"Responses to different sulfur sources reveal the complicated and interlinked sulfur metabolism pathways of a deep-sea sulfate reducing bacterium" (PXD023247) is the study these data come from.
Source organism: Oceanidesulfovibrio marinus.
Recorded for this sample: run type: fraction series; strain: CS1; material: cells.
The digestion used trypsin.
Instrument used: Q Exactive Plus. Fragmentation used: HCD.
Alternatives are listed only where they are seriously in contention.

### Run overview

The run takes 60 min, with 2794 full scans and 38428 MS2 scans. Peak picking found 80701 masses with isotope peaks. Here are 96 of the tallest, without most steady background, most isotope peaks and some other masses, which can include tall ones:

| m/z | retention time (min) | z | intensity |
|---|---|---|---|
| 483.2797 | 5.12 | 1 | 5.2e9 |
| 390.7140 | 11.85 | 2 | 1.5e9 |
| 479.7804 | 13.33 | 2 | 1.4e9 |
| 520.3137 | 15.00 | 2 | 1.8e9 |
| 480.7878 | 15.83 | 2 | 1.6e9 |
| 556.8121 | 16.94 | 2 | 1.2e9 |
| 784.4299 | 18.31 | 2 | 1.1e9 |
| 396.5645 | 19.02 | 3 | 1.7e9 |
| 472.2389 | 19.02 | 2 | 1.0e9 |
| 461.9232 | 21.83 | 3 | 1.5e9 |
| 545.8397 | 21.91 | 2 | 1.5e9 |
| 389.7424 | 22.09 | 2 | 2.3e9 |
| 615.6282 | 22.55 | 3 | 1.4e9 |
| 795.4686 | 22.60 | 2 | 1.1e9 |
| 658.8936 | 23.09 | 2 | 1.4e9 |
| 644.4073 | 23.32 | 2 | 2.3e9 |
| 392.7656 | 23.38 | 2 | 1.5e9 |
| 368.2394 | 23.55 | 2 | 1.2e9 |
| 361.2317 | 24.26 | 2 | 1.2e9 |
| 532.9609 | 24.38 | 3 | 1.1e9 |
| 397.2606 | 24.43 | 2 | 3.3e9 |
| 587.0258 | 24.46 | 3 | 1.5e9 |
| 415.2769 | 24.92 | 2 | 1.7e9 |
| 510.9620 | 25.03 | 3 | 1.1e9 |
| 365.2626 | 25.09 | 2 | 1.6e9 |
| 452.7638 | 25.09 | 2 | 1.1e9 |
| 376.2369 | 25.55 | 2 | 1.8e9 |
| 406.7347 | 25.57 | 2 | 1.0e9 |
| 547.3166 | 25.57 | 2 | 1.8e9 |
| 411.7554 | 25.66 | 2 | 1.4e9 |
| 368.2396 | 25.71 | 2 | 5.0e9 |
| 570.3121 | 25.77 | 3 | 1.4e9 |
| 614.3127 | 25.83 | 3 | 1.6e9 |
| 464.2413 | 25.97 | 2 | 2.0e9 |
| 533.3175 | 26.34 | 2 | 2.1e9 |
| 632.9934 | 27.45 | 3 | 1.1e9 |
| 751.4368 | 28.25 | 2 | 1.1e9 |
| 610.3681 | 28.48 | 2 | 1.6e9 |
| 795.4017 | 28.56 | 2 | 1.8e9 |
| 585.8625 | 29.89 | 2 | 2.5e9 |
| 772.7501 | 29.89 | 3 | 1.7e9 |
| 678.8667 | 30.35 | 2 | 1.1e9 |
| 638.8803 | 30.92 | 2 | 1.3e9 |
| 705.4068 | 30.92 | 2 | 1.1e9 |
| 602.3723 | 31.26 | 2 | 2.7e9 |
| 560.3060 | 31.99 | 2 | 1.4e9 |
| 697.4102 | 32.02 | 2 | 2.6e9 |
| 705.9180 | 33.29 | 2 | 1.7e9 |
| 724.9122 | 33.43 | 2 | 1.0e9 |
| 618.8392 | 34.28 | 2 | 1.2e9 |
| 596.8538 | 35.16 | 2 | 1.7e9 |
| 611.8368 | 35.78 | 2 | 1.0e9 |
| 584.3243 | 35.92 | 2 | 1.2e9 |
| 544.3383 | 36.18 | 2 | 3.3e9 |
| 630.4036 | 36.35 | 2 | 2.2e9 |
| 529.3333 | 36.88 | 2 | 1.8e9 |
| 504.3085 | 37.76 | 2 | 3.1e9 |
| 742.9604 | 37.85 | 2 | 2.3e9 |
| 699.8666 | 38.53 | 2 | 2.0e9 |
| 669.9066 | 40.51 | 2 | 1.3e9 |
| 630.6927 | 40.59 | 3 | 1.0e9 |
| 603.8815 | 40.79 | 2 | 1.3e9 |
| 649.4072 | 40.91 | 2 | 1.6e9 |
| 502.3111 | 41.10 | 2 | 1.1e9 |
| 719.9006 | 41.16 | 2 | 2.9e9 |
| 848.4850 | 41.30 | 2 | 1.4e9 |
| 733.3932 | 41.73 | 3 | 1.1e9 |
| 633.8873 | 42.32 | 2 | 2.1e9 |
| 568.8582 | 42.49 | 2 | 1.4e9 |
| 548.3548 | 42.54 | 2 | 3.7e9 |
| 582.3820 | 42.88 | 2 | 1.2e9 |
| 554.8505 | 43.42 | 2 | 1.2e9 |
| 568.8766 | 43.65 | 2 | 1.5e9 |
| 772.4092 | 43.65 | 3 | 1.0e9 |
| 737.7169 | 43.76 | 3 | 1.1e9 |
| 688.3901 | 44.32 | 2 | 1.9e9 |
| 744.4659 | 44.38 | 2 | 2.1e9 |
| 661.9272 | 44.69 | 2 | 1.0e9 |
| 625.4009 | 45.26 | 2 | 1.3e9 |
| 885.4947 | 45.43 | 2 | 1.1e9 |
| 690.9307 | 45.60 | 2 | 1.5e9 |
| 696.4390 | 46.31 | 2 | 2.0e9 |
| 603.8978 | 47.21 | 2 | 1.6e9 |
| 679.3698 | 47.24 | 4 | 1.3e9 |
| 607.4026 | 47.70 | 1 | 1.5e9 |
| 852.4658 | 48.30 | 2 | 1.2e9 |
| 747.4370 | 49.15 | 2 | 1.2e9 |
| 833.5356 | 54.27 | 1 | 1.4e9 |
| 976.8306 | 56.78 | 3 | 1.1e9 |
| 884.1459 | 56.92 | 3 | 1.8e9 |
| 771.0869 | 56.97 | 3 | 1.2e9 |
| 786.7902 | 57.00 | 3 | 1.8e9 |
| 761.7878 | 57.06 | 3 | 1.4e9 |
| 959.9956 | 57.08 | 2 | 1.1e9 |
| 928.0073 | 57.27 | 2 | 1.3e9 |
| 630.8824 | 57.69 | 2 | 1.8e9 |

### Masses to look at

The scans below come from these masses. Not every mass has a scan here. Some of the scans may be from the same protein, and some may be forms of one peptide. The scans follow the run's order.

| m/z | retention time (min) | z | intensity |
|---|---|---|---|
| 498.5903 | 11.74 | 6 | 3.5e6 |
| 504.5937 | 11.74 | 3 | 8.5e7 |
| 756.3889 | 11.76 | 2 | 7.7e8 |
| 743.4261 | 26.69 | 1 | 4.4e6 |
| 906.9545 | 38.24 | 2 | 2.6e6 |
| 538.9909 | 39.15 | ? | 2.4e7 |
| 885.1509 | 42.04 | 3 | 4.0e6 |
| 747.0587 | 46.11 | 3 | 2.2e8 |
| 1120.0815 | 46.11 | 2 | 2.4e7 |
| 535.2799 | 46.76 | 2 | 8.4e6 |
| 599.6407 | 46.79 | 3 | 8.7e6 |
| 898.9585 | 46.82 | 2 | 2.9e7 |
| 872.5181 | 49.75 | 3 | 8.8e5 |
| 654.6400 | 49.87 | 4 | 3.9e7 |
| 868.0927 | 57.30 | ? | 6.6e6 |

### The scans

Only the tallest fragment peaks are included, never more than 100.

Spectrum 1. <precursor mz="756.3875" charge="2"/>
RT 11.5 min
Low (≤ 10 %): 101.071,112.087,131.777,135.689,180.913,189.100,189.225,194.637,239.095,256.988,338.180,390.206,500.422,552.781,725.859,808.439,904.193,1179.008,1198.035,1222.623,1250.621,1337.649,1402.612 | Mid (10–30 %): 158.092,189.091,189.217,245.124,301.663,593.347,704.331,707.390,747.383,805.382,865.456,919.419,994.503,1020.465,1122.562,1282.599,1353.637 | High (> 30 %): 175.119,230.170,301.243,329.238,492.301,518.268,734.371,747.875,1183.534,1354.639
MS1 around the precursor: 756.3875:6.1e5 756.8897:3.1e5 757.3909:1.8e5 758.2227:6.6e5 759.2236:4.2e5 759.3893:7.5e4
Fragment ions: 101.071 -> imm. Q; 112.087 -> imm. R-NH3; 158.092 -> y1-NH3; 175.119 -> y1; 230.170 -> intact tag; 245.124 -> y2-NH3; 301.243 -> a1; 329.238 -> b1; 390.206 -> y3; 492.301 -> b2; 518.268 -> y4; 593.347 -> b3; 704.331 -> y6; 707.390 -> b4; 747.383 -> precursor-H2O²⁺; 747.875 -> precursor-NH3²⁺; 805.382 -> y7; 808.439 -> b5; 865.456 -> b6; 919.419 -> y8; 994.503 -> b7; 1020.465 -> y9; 1122.562 -> b8; 1183.534 -> y10; 1222.623 -> a9; 1250.621 -> b9; 1337.649 -> b10
Proposed peptide: [TMT6plex]-VYTNTGEQQSR (confidence 99%)
Protein: VCBS repeat-containing protein (E8L03_15220, A0ABX6NKH0)

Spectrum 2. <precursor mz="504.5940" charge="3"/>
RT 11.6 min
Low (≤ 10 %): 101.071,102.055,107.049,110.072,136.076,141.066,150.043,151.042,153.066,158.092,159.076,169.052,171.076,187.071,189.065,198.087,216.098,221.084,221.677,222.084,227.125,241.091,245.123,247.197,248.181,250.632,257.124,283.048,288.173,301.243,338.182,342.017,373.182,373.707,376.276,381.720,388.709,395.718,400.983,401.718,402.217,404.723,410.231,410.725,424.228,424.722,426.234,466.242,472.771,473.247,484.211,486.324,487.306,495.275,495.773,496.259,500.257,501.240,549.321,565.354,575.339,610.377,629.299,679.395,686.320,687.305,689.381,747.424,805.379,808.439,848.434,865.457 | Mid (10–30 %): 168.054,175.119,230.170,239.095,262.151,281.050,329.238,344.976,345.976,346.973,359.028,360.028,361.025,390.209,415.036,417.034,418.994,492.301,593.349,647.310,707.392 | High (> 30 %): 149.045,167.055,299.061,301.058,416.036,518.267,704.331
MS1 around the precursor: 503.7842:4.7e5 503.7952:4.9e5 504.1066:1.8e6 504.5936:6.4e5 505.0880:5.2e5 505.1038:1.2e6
The same neutral mass as scan 1, at another charge and at about the same time. The peaks in common include that scan's b4, b5, b6, y1, y3, y4, y6 and y7.
Fragment ions: 101.071 -> imm. Q; 102.055 -> imm. E; 136.076 -> imm. Y; 158.092 -> y1-NH3; 175.119 -> y1; 230.170 -> intact tag; 245.123 -> y2-NH3; 250.632 -> y4-H2O²⁺; 262.151 -> y2; 301.243 -> a1; 329.238 -> b1; 373.182 -> y3-NH3; 390.209 -> y3; 492.301 -> b2; 500.257 -> y4-H2O; 501.240 -> y4-NH3; 518.267 -> y4; 565.354 -> a3; 575.339 -> b3-H2O; 593.349 -> b3; 629.299 -> y5-H2O; 647.310 -> y5; 679.395 -> a4; 686.320 -> y6-H2O; 687.305 -> y6-NH3; 689.381 -> b4-H2O; 704.331 -> y6; 707.392 -> b4; 805.379 -> y7; 808.439 -> b5; 848.434 -> b6-NH3; 865.457 -> b6
Proposed peptide: [TMT6plex]-VYTNTGEQQSR (confidence 99%)
Protein: VCBS repeat-containing protein (E8L03_15220, A0ABX6NKH0)

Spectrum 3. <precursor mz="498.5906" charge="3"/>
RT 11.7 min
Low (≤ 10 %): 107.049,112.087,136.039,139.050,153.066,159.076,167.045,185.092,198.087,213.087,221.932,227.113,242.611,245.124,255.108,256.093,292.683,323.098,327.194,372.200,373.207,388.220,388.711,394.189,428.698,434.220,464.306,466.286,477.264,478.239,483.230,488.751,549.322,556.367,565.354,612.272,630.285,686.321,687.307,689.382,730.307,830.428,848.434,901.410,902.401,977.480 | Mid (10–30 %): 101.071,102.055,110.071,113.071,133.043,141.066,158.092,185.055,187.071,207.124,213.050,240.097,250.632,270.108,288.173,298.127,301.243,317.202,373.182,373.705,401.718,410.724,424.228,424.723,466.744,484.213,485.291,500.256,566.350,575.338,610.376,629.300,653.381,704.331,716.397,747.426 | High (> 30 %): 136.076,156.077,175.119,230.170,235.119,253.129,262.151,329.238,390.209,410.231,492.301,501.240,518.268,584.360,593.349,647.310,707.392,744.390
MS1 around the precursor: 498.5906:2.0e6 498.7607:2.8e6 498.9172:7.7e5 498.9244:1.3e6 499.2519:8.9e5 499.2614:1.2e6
Against scan 2, the neutral mass is about 18.01 Da lighter. Shared peaks include that scan's b3, b4, y1, y2, y3, y4, y5 and y6.
Fragment ions: 101.071 -> imm. Q; 102.055 -> imm. E; 112.087 -> imm. R-NH3; 113.071 -> internal-T[Dehydrated]G-CO; 136.076 -> imm. Y; 141.066 -> internal-T[Dehydrated]G; 158.092 -> y1-NH3; 159.076 -> internal-GE-CO; 175.119 -> y1; 187.071 -> internal-GE; 198.087 -> internal-NT[Dehydrated]; 230.170 -> intact tag; 245.124 -> y2-NH3; 250.632 -> y4-H2O²⁺; 255.108 -> internal-NT[Dehydrated]G; 262.151 -> y2; 270.108 -> internal-T[Dehydrated]GE; 301.243 -> a1; 329.238 -> b1; 372.200 -> y3-H2O; 373.182 -> y3-NH3; 390.209 -> y3; 394.189 -> y7²⁺; 464.306 -> a2; 492.301 -> b2; 500.256 -> y4-H2O; 501.240 -> y4-NH3; 518.268 -> y4; 565.354 -> a3; 575.338 -> b3-H2O; 593.349 -> b3; 629.300 -> y5-H2O; 630.285 -> y5-NH3; 647.310 -> y5; 686.321 -> y6-H2O; 687.307 -> y6-NH3; 689.382 -> b4-H2O; 704.331 -> y6; 707.392 -> b4; 830.428 -> b6-NH3; 901.410 -> y8
Proposed peptide: [TMT6plex]-VYTNT[Dehydrated]GEQQSR (confidence 90%)
Protein: VCBS repeat-containing protein (E8L03_15220, A0ABX6NKH0)

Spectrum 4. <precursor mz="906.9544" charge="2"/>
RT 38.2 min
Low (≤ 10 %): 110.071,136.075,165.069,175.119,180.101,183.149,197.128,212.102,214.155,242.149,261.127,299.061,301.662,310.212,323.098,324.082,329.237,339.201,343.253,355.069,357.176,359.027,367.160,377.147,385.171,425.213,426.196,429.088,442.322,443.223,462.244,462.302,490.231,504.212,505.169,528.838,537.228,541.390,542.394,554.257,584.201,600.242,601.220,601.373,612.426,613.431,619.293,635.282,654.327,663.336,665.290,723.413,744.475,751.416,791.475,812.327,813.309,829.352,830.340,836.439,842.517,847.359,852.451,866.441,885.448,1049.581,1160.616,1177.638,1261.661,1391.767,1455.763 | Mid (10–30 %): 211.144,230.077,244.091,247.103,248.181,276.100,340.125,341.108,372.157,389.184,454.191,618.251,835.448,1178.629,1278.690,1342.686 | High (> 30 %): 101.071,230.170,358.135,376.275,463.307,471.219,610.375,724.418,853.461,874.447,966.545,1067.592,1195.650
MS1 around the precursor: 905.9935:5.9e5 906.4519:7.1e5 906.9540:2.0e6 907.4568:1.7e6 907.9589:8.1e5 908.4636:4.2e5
Fragment ions: 101.071 -> imm. Q; 214.155 -> internal-QL-CO; 230.077 -> b2; 230.170 -> intact tag; 242.149 -> internal-QL; 244.091 -> internal-DQ; 261.127 -> internal-LM[Oxidation]; 276.100 -> internal-M[Oxidation]Q; 340.125 -> b3-H2O; 341.108 -> b3-NH3; 357.176 -> internal-DQL; 358.135 -> b3; 376.275 -> y1; 377.147 -> internal-M[Oxidation]QT; 389.184 -> internal-QLM[Oxidation]; 443.223 -> a4; 454.191 -> b4-NH3; 463.307 -> y2; 471.219 -> b4; 490.231 -> internal-LM[Oxidation]QT; 504.212 -> internal-DQLM[Oxidation]; 554.257 -> b5-CH4SO; 600.242 -> b5-H2O; 610.375 -> y3; 618.251 -> b5; 663.336 -> y9-NH3²⁺; 724.418 -> y4; 829.352 -> b7-H2O; 830.340 -> b7-NH3; 835.448 -> y5-H2O; 836.439 -> y5-NH3; 847.359 -> b7; 853.461 -> y5; 966.545 -> y6; 1049.581 -> y7-H2O; 1067.592 -> y7; 1177.638 -> y8-H2O; 1178.629 -> y8-NH3; 1195.650 -> y8; 1278.690 -> y9-CH4SO; 1342.686 -> y9; 1391.767 -> y10-CH4SO; 1455.763 -> y10
Proposed peptide: NDQLM[Oxidation]QTLENFSK[TMT6plex] (confidence 99%)
Protein: VCBS repeat-containing protein (E8L03_15220, A0ABX6NKH0)

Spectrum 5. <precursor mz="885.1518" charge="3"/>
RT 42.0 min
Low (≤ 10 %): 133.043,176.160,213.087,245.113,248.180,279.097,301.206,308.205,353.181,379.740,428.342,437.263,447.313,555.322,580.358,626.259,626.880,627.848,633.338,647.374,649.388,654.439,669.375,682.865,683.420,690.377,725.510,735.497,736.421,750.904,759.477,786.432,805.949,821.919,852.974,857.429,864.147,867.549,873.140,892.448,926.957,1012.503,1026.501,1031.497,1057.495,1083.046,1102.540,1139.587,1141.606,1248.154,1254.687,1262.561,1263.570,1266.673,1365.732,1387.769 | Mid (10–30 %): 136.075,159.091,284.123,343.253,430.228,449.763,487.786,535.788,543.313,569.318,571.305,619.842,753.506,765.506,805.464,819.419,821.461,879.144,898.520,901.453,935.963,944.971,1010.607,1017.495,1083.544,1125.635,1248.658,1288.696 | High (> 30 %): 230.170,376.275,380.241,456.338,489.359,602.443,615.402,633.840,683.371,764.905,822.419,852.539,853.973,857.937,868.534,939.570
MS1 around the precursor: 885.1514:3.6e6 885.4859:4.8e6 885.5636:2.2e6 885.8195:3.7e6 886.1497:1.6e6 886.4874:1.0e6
Fragment ions: 136.075 -> imm. Y; 230.170 -> intact tag; 279.097 -> internal-YD; 376.275 -> y1; 380.241 -> b3²⁺; 437.263 -> b4²⁺; 487.786 -> b5²⁺; 489.359 -> y2; 569.318 -> b6²⁺; 602.443 -> y3; 633.840 -> b7²⁺; 683.371 -> b8²⁺; 759.477 -> b3; 764.905 -> b9²⁺; 765.506 -> y4; 822.419 -> b10²⁺; 852.539 -> y5; 857.937 -> b11²⁺; 879.144 -> precursor-H2O³⁺; 892.448 -> b12-H2O²⁺; 901.453 -> b12²⁺; 935.963 -> b13-H2O²⁺; 939.570 -> y6; 944.971 -> b13²⁺; 1010.607 -> y7; 1017.495 -> b14-H2O²⁺; 1026.501 -> b14²⁺; 1083.046 -> b15²⁺; 1083.544 -> b15²⁺+i; 1125.635 -> y8; 1139.587 -> b16²⁺; 1248.658 -> b7-H2O; 1266.673 -> b7; 1288.696 -> y9; 1365.732 -> b8; 1387.769 -> y10
Proposed peptide: [TMT6plex]-GK[TMT6plex]DNTYEVYDASSYILK[TMT6plex] (confidence 99%)
Protein: VCBS repeat-containing protein (E8L03_15220, A0ABX6NKH0)

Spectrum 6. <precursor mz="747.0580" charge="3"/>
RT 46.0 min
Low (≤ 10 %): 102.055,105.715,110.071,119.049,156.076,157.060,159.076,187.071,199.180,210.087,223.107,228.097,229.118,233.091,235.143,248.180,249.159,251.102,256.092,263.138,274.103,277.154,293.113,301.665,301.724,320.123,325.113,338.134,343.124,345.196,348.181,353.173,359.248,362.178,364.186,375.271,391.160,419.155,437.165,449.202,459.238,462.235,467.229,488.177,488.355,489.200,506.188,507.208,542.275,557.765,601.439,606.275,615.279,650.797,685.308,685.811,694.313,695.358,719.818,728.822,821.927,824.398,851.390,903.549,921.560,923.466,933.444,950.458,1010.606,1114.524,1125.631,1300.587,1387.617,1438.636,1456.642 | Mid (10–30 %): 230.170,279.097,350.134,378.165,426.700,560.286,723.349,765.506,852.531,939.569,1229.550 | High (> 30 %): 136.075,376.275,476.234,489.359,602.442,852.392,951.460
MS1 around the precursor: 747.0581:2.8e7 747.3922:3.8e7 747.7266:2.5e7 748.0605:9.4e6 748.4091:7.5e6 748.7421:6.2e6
Relative to scan 5, this peptide measures about 414.28 Da lighter. The peaks in common include that scan's y1, y2, y3, y4, y5, y6, y7 and y8. Moved by the same mass: that scan's b3 to 345.196 (b1 here), b7 to 852.392 (b5 here), b8 to 951.460 (b6 here).
Fragment ions: 102.055 -> imm. E; 136.075 -> imm. Y; 159.076 -> internal-AS; 187.071 -> internal-DA; 223.107 -> internal-SY-CO; 229.118 -> internal-EV; 230.170 -> intact tag; 233.091 -> internal-SY-H2O; 235.143 -> internal-VY-CO; 249.159 -> internal-YI-CO; 251.102 -> internal-SY; 256.092 -> internal-DAS-H2O; 263.138 -> internal-VY; 274.103 -> internal-DAS; 277.154 -> internal-YI; 279.097 -> internal-YD; 293.113 -> internal-YE; 301.724 -> y3²⁺; 320.123 -> internal-SSY-H2O; 338.134 -> internal-SSY; 345.196 -> b1; 350.134 -> internal-YDA; 359.248 -> y1-NH3; 364.186 -> internal-SYI; 376.275 -> y1; 378.165 -> internal-VYD; 437.165 -> internal-YDAS; 449.202 -> internal-VYDA; 459.238 -> b2; 489.359 -> y2; 507.208 -> internal-EVYD; 542.275 -> b3-H2O; 560.286 -> b3; 602.442 -> y3; 695.358 -> a4; 723.349 -> b4; 765.506 -> y4; 824.398 -> a5; 852.392 -> b5; 852.531 -> y5; 921.560 -> y6-H2O; 923.466 -> a6; 933.444 -> b6-H2O; 939.569 -> y6; 951.460 -> b6; 1010.606 -> y7; 1114.524 -> b7; 1125.631 -> y8; 1229.550 -> b8; 1300.587 -> b9; 1387.617 -> b10; 1456.642 -> b11-H2O
Proposed peptide: [TMT6plex]-DNTYEVYDASSYILK[TMT6plex] (confidence 99%)
Protein: VCBS repeat-containing protein (E8L03_15220, A0ABX6NKH0)

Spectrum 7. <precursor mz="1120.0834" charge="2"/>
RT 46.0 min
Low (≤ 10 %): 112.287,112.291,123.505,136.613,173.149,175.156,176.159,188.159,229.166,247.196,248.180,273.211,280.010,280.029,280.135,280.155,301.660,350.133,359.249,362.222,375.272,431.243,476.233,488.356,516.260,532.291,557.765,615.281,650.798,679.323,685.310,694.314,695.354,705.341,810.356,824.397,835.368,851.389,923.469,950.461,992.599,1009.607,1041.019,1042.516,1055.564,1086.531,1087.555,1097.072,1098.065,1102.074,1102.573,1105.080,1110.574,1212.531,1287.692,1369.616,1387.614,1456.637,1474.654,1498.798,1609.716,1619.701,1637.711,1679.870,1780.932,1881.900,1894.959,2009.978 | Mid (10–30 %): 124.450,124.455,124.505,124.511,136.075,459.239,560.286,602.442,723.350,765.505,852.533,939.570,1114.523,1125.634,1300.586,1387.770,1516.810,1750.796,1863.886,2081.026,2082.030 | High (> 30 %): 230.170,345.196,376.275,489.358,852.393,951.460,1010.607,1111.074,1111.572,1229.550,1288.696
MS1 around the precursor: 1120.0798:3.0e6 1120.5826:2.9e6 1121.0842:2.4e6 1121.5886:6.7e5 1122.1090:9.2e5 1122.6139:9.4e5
Same neutral mass as scan 6, in a different charge state and at about the same time. The peaks in common include scan 6's y1, y2, y3, y4, y5, y6, y7 and y8.
Fragment ions: 136.075 -> imm. Y; 230.170 -> intact tag; 345.196 -> b1; 350.133 -> internal-YDA; 359.249 -> y1-NH3; 376.275 -> y1; 431.243 -> a2; 459.239 -> b2; 489.358 -> y2; 532.291 -> a3; 560.286 -> b3; 602.442 -> y3; 695.354 -> a4; 705.341 -> b4-H2O; 723.350 -> b4; 765.505 -> y4; 824.397 -> a5; 835.368 -> b5-NH3; 852.393 -> b5; 852.533 -> y5; 923.469 -> a6; 939.570 -> y6; 951.460 -> b6; 992.599 -> y7-H2O; 1010.607 -> y7; 1086.531 -> a7; 1111.074 -> precursor-H2O²⁺; 1111.572 -> precursor-NH3²⁺; 1114.523 -> b7; 1125.634 -> y8; 1212.531 -> b8-NH3; 1229.550 -> b8; 1288.696 -> y9; 1300.586 -> b9; 1369.616 -> b10-H2O; 1387.614 -> b10; 1387.770 -> y10; 1456.637 -> b11-H2O; 1474.654 -> b11; 1498.798 -> y11-H2O; 1516.810 -> y11; 1609.716 -> a12; 1619.701 -> b12-H2O; 1637.711 -> b12; 1679.870 -> y12; 1750.796 -> b13; 1780.932 -> y13; 1863.886 -> b14; 1894.959 -> y14
Proposed peptide: [TMT6plex]-DNTYEVYDASSYILK[TMT6plex] (confidence 99%)
Protein: VCBS repeat-containing protein (E8L03_15220, A0ABX6NKH0)

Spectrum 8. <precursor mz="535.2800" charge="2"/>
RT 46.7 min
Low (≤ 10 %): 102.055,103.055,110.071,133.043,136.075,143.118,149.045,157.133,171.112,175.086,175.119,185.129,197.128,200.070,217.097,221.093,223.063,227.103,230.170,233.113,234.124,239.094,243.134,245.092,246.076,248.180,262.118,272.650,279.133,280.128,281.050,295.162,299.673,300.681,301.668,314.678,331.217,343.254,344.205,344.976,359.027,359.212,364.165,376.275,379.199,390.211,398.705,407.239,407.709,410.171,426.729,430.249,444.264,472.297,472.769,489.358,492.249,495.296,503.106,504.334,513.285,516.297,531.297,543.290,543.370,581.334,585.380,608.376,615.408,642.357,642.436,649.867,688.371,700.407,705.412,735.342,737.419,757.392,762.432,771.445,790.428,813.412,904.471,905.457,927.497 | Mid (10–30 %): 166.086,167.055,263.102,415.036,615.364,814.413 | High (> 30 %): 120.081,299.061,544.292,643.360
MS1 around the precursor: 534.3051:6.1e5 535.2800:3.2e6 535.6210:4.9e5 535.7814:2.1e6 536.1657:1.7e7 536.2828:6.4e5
Fragment ions: 102.055 -> imm. E; 120.081 -> imm. F; 166.086 -> y1; 230.170 -> intact tag; 262.118 -> y2-H2O; 263.102 -> y2-NH3; 280.128 -> y2; 331.217 -> a1; 359.212 -> b1; 410.171 -> y3-NH3; 430.249 -> b2; 516.297 -> a3; 544.292 -> b3; 615.364 -> a4; 643.360 -> b4; 762.432 -> a5; 790.428 -> b5; 904.471 -> b6
Proposed peptide: [TMT6plex]-EANVFNF (confidence 98%)
Protein: VCBS repeat-containing protein (E8L03_15220, A0ABX6NKH0)

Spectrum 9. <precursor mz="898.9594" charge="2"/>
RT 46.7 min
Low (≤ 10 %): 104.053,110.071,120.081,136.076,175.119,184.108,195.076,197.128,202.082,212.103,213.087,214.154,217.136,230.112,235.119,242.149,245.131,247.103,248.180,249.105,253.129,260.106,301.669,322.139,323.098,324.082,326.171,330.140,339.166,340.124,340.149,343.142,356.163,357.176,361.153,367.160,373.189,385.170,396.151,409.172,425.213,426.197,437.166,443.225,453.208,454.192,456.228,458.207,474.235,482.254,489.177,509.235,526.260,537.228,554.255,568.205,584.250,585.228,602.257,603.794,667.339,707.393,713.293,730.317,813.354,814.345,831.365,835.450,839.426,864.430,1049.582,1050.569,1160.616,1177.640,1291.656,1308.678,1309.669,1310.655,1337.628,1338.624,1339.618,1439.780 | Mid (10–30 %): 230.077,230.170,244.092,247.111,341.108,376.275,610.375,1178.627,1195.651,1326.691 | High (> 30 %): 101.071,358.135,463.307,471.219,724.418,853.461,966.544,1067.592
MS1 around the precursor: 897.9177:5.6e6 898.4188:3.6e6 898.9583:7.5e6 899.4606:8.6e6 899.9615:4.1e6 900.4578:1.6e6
Against scan 4, the neutral mass is about 15.99 Da lighter. Shared peaks include that scan's y1, y2, y3, y4, y5, y6, y7 and y8. Shifted by that mass: that scan's b5 to 602.257, b7 to 831.365, y9 to 1326.691, y10 to 1439.780.
Fragment ions: 101.071 -> imm. Q; 104.053 -> imm. M; 120.081 -> imm. F; 202.082 -> a2; 212.103 -> internal-QT-H2O; 214.154 -> internal-QL-CO; 217.136 -> internal-LM-CO; 230.077 -> b2; 230.112 -> internal-QT; 230.170 -> intact tag; 242.149 -> internal-QL; 244.092 -> internal-DQ; 245.131 -> internal-LM; 260.106 -> internal-MQ; 330.140 -> a3; 340.124 -> b3-H2O; 341.108 -> b3-NH3; 343.142 -> internal-MQT-H2O; 357.176 -> internal-DQL; 358.135 -> b3; 361.153 -> internal-MQT; 373.189 -> internal-QLM; 376.275 -> y1; 443.225 -> a4; 453.208 -> b4-H2O; 454.192 -> b4-NH3; 463.307 -> y2; 471.219 -> b4; 474.235 -> internal-LMQT; 584.250 -> b5-H2O; 585.228 -> b5-NH3; 602.257 -> b5; 610.375 -> y3; 707.393 -> y4-NH3; 713.293 -> b6-NH3; 724.418 -> y4; 730.317 -> b6; 813.354 -> b7-H2O; 814.345 -> b7-NH3; 831.365 -> b7; 835.450 -> y5-H2O; 853.461 -> y5; 966.544 -> y6; 1049.582 -> y7-H2O; 1050.569 -> y7-NH3; 1067.592 -> y7; 1177.640 -> y8-H2O; 1178.627 -> y8-NH3; 1195.651 -> y8; 1308.678 -> y9-H2O; 1309.669 -> y9-NH3; 1326.691 -> y9; 1439.780 -> y10
Proposed peptide: NDQLMQTLENFSK[TMT6plex] (confidence 99%)
Protein: VCBS repeat-containing protein (E8L03_15220, A0ABX6NKH0)

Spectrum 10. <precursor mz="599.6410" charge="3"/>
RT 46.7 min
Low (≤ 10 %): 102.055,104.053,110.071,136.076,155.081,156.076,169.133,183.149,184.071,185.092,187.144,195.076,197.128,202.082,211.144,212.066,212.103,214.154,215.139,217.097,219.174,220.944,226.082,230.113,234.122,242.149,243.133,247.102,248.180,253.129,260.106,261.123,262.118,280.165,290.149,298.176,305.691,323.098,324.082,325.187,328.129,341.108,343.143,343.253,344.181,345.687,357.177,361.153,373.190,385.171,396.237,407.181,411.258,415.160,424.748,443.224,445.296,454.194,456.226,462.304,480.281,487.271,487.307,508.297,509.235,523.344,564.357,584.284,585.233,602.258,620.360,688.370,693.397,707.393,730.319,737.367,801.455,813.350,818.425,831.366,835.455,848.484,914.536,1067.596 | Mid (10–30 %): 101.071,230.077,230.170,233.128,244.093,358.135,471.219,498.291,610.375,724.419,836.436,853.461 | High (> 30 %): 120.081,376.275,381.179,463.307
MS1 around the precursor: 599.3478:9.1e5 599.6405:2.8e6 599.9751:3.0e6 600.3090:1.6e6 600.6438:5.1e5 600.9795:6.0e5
Same neutral mass as scan 9, at another charge and at about the same time. The peaks in common include scan 9's b6, b7, y1, y2, y3, y4, y5 and y7.
Fragment ions: 101.071 -> imm. Q; 102.055 -> imm. E; 104.053 -> imm. M; 120.081 -> imm. F; 187.144 -> internal-TL-CO; 197.128 -> internal-TL-H2O; 202.082 -> a2; 212.066 -> b2-H2O; 212.103 -> internal-QT-H2O; 214.154 -> internal-QL-CO; 215.139 -> internal-TL; 230.077 -> b2; 230.113 -> internal-QT; 230.170 -> intact tag; 234.122 -> internal-NF-CO; 242.149 -> internal-QL; 243.133 -> internal-LE; 244.093 -> internal-DQ; 260.106 -> internal-MQ; 262.118 -> internal-NF; 305.691 -> y3²⁺; 341.108 -> b3-NH3; 343.143 -> internal-MQT-H2O; 344.181 -> internal-TLE; 357.177 -> internal-DQL; 358.135 -> b3; 361.153 -> internal-MQT; 373.190 -> internal-QLM; 376.275 -> y1; 443.224 -> a4; 445.296 -> y2-H2O; 454.194 -> b4-NH3; 463.307 -> y2; 471.219 -> b4; 585.233 -> b5-NH3; 602.258 -> b5; 610.375 -> y3; 707.393 -> y4-NH3; 724.419 -> y4; 730.319 -> b6; 813.350 -> b7-H2O; 831.366 -> b7; 835.455 -> y5-H2O; 836.436 -> y5-NH3; 853.461 -> y5; 1067.596 -> y7
Proposed peptide: NDQLMQTLENFSK[TMT6plex] (confidence 99%)
Protein: VCBS repeat-containing protein (E8L03_15220, A0ABX6NKH0)

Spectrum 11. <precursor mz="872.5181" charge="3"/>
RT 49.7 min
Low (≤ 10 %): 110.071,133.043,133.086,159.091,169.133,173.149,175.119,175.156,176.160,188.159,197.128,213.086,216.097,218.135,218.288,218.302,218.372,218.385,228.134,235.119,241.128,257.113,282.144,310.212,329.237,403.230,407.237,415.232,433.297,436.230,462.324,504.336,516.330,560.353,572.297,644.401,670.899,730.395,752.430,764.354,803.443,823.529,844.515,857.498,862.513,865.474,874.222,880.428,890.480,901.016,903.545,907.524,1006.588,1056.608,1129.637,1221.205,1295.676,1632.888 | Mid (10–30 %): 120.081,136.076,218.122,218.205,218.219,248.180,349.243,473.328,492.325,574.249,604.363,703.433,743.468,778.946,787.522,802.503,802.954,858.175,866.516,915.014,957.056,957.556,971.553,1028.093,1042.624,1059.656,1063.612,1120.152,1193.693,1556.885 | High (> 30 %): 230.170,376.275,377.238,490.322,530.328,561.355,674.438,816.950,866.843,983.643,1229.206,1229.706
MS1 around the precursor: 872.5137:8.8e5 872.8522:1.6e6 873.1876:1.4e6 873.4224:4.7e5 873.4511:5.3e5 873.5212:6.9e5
Fragment ions: 120.081 -> imm. F; 136.076 -> imm. Y; 169.133 -> internal-PV-CO; 197.128 -> internal-PV; 228.134 -> internal-IN; 230.170 -> intact tag; 282.144 -> internal-PPS; 310.212 -> internal-PVL; 349.243 -> a1; 376.275 -> y1; 377.238 -> b1; 462.324 -> a2; 490.322 -> b2; 492.325 -> y7²⁺; 504.336 -> y2; 530.328 -> b7²⁺; 561.355 -> y3; 574.249 -> internal-PPSYE; 604.363 -> b3; 670.899 -> b10²⁺; 674.438 -> y4; 703.433 -> b4; 752.430 -> b11²⁺; 778.946 -> y12²⁺; 787.522 -> y5; 802.503 -> b5; 816.950 -> b12²⁺; 865.474 -> b13²⁺; 866.516 -> precursor-H2O³⁺; 866.843 -> precursor-NH3³⁺; 903.545 -> b6; 907.524 -> y14²⁺; 915.014 -> b14²⁺; 957.056 -> y15²⁺; 957.556 -> y15²⁺+i; 971.553 -> b15²⁺; 983.643 -> y7; 1006.588 -> y16²⁺; 1028.093 -> b16²⁺; 1042.624 -> b7-NH3; 1056.608 -> b17²⁺; 1059.656 -> b7; 1063.612 -> y17²⁺; 1120.152 -> y18²⁺; 1556.885 -> y12; 1632.888 -> b12
Proposed peptide: [TMT6plex]-FINVVTRPPSYEPVLIGQK[TMT6plex] (confidence 99%)
Protein: VCBS repeat-containing protein (E8L03_15220, A0ABX6NKH0)

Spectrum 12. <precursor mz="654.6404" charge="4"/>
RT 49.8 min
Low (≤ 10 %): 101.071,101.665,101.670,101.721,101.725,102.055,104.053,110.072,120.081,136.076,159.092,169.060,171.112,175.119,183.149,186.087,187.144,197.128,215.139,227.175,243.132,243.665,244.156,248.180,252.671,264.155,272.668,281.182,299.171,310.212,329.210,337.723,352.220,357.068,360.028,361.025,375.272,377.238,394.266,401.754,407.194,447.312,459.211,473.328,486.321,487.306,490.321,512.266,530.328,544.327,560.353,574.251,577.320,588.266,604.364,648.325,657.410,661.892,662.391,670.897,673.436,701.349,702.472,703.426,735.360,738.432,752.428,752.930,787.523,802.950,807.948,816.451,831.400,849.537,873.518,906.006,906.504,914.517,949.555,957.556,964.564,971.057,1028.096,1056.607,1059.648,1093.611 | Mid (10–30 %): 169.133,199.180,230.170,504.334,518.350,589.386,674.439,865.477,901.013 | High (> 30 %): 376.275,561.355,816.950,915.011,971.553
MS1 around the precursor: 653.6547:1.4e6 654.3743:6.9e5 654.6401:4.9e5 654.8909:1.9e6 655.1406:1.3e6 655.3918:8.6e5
The same neutral mass as scan 11, at another charge and at about the same time. Recurring here: scan 11's b15²⁺, b16²⁺, b17²⁺, y1, y2, y3, y4 and y5.
Fragment ions: 101.071 -> imm. Q; 102.055 -> imm. E; 120.081 -> imm. F; 136.076 -> imm. Y; 169.133 -> internal-PV-CO; 171.112 -> internal-IG; 186.087 -> internal-GQ; 197.128 -> internal-PV; 199.180 -> internal-LI-CO; 227.175 -> internal-LI; 230.170 -> intact tag; 244.156 -> y2-NH3²⁺; 252.671 -> y2²⁺; 272.668 -> y3-NH3²⁺; 281.182 -> y3²⁺; 299.171 -> internal-IGQ; 310.212 -> internal-PVL; 329.210 -> y4-NH3²⁺; 337.723 -> y4²⁺; 376.275 -> y1; 377.238 -> b1; 394.266 -> y5²⁺; 486.321 -> y2-H2O; 487.306 -> y2-NH3; 490.321 -> b2; 504.334 -> y2; 530.328 -> b7²⁺; 544.327 -> y3-NH3; 561.355 -> y3; 574.251 -> internal-PPSYE; 604.364 -> b3; 657.410 -> y4-NH3; 661.892 -> b10-H2O²⁺; 662.391 -> b10-H2O²⁺+i; 670.897 -> b10²⁺; 674.439 -> y4; 703.426 -> b4; 752.428 -> b11²⁺; 752.930 -> b11²⁺+i; 787.523 -> y5; 807.948 -> b12-H2O²⁺; 816.950 -> b12²⁺; 865.477 -> b13²⁺; 906.006 -> b14-H2O²⁺; 906.504 -> b14-NH3²⁺; 915.011 -> b14²⁺; 971.553 -> b15²⁺; 1028.096 -> b16²⁺; 1056.607 -> b17²⁺; 1059.648 -> b7
Proposed peptide: [TMT6plex]-FINVVTRPPSYEPVLIGQK[TMT6plex] (confidence 99%)
Protein: VCBS repeat-containing protein (E8L03_15220, A0ABX6NKH0)

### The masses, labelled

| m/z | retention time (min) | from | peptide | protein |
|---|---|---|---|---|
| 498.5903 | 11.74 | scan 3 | [TMT6plex]-VYTNT[Dehydrated]GEQQSR | VCBS repeat-containing protein (A0ABX6NKH0) |
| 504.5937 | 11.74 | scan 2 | [TMT6plex]-VYTNTGEQQSR | VCBS repeat-containing protein (A0ABX6NKH0) |
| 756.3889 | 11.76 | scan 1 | [TMT6plex]-VYTNTGEQQSR | VCBS repeat-containing protein (A0ABX6NKH0) |
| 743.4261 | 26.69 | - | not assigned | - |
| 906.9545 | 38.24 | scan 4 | NDQLM[Oxidation]QTLENFSK[TMT6plex] | VCBS repeat-containing protein (A0ABX6NKH0) |
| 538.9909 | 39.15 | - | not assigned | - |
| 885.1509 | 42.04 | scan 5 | [TMT6plex]-GK[TMT6plex]DNTYEVYDASSYILK[TMT6plex] | VCBS repeat-containing protein (A0ABX6NKH0) |
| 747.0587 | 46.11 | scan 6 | [TMT6plex]-DNTYEVYDASSYILK[TMT6plex] | VCBS repeat-containing protein (A0ABX6NKH0) |
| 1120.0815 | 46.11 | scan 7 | [TMT6plex]-DNTYEVYDASSYILK[TMT6plex] | VCBS repeat-containing protein (A0ABX6NKH0) |
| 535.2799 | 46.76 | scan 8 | [TMT6plex]-EANVFNF | VCBS repeat-containing protein (A0ABX6NKH0) |
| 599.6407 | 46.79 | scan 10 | NDQLMQTLENFSK[TMT6plex] | VCBS repeat-containing protein (A0ABX6NKH0) |
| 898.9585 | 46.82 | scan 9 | NDQLMQTLENFSK[TMT6plex] | VCBS repeat-containing protein (A0ABX6NKH0) |
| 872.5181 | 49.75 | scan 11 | [TMT6plex]-FINVVTRPPSYEPVLIGQK[TMT6plex] | VCBS repeat-containing protein (A0ABX6NKH0) |
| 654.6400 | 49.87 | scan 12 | [TMT6plex]-FINVVTRPPSYEPVLIGQK[TMT6plex] | VCBS repeat-containing protein (A0ABX6NKH0) |
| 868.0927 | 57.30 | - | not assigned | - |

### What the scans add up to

- Scans 1, 2, 3, 4, 5, 6, 7, 8, 9, 10, 11 and 12: 6 peptides of VCBS repeat-containing protein (E8L03_15220, A0ABX6NKH0). These scans cover residues 133-145, 294-310, 326-344, 376-382 and 404-414 of its 570 residues.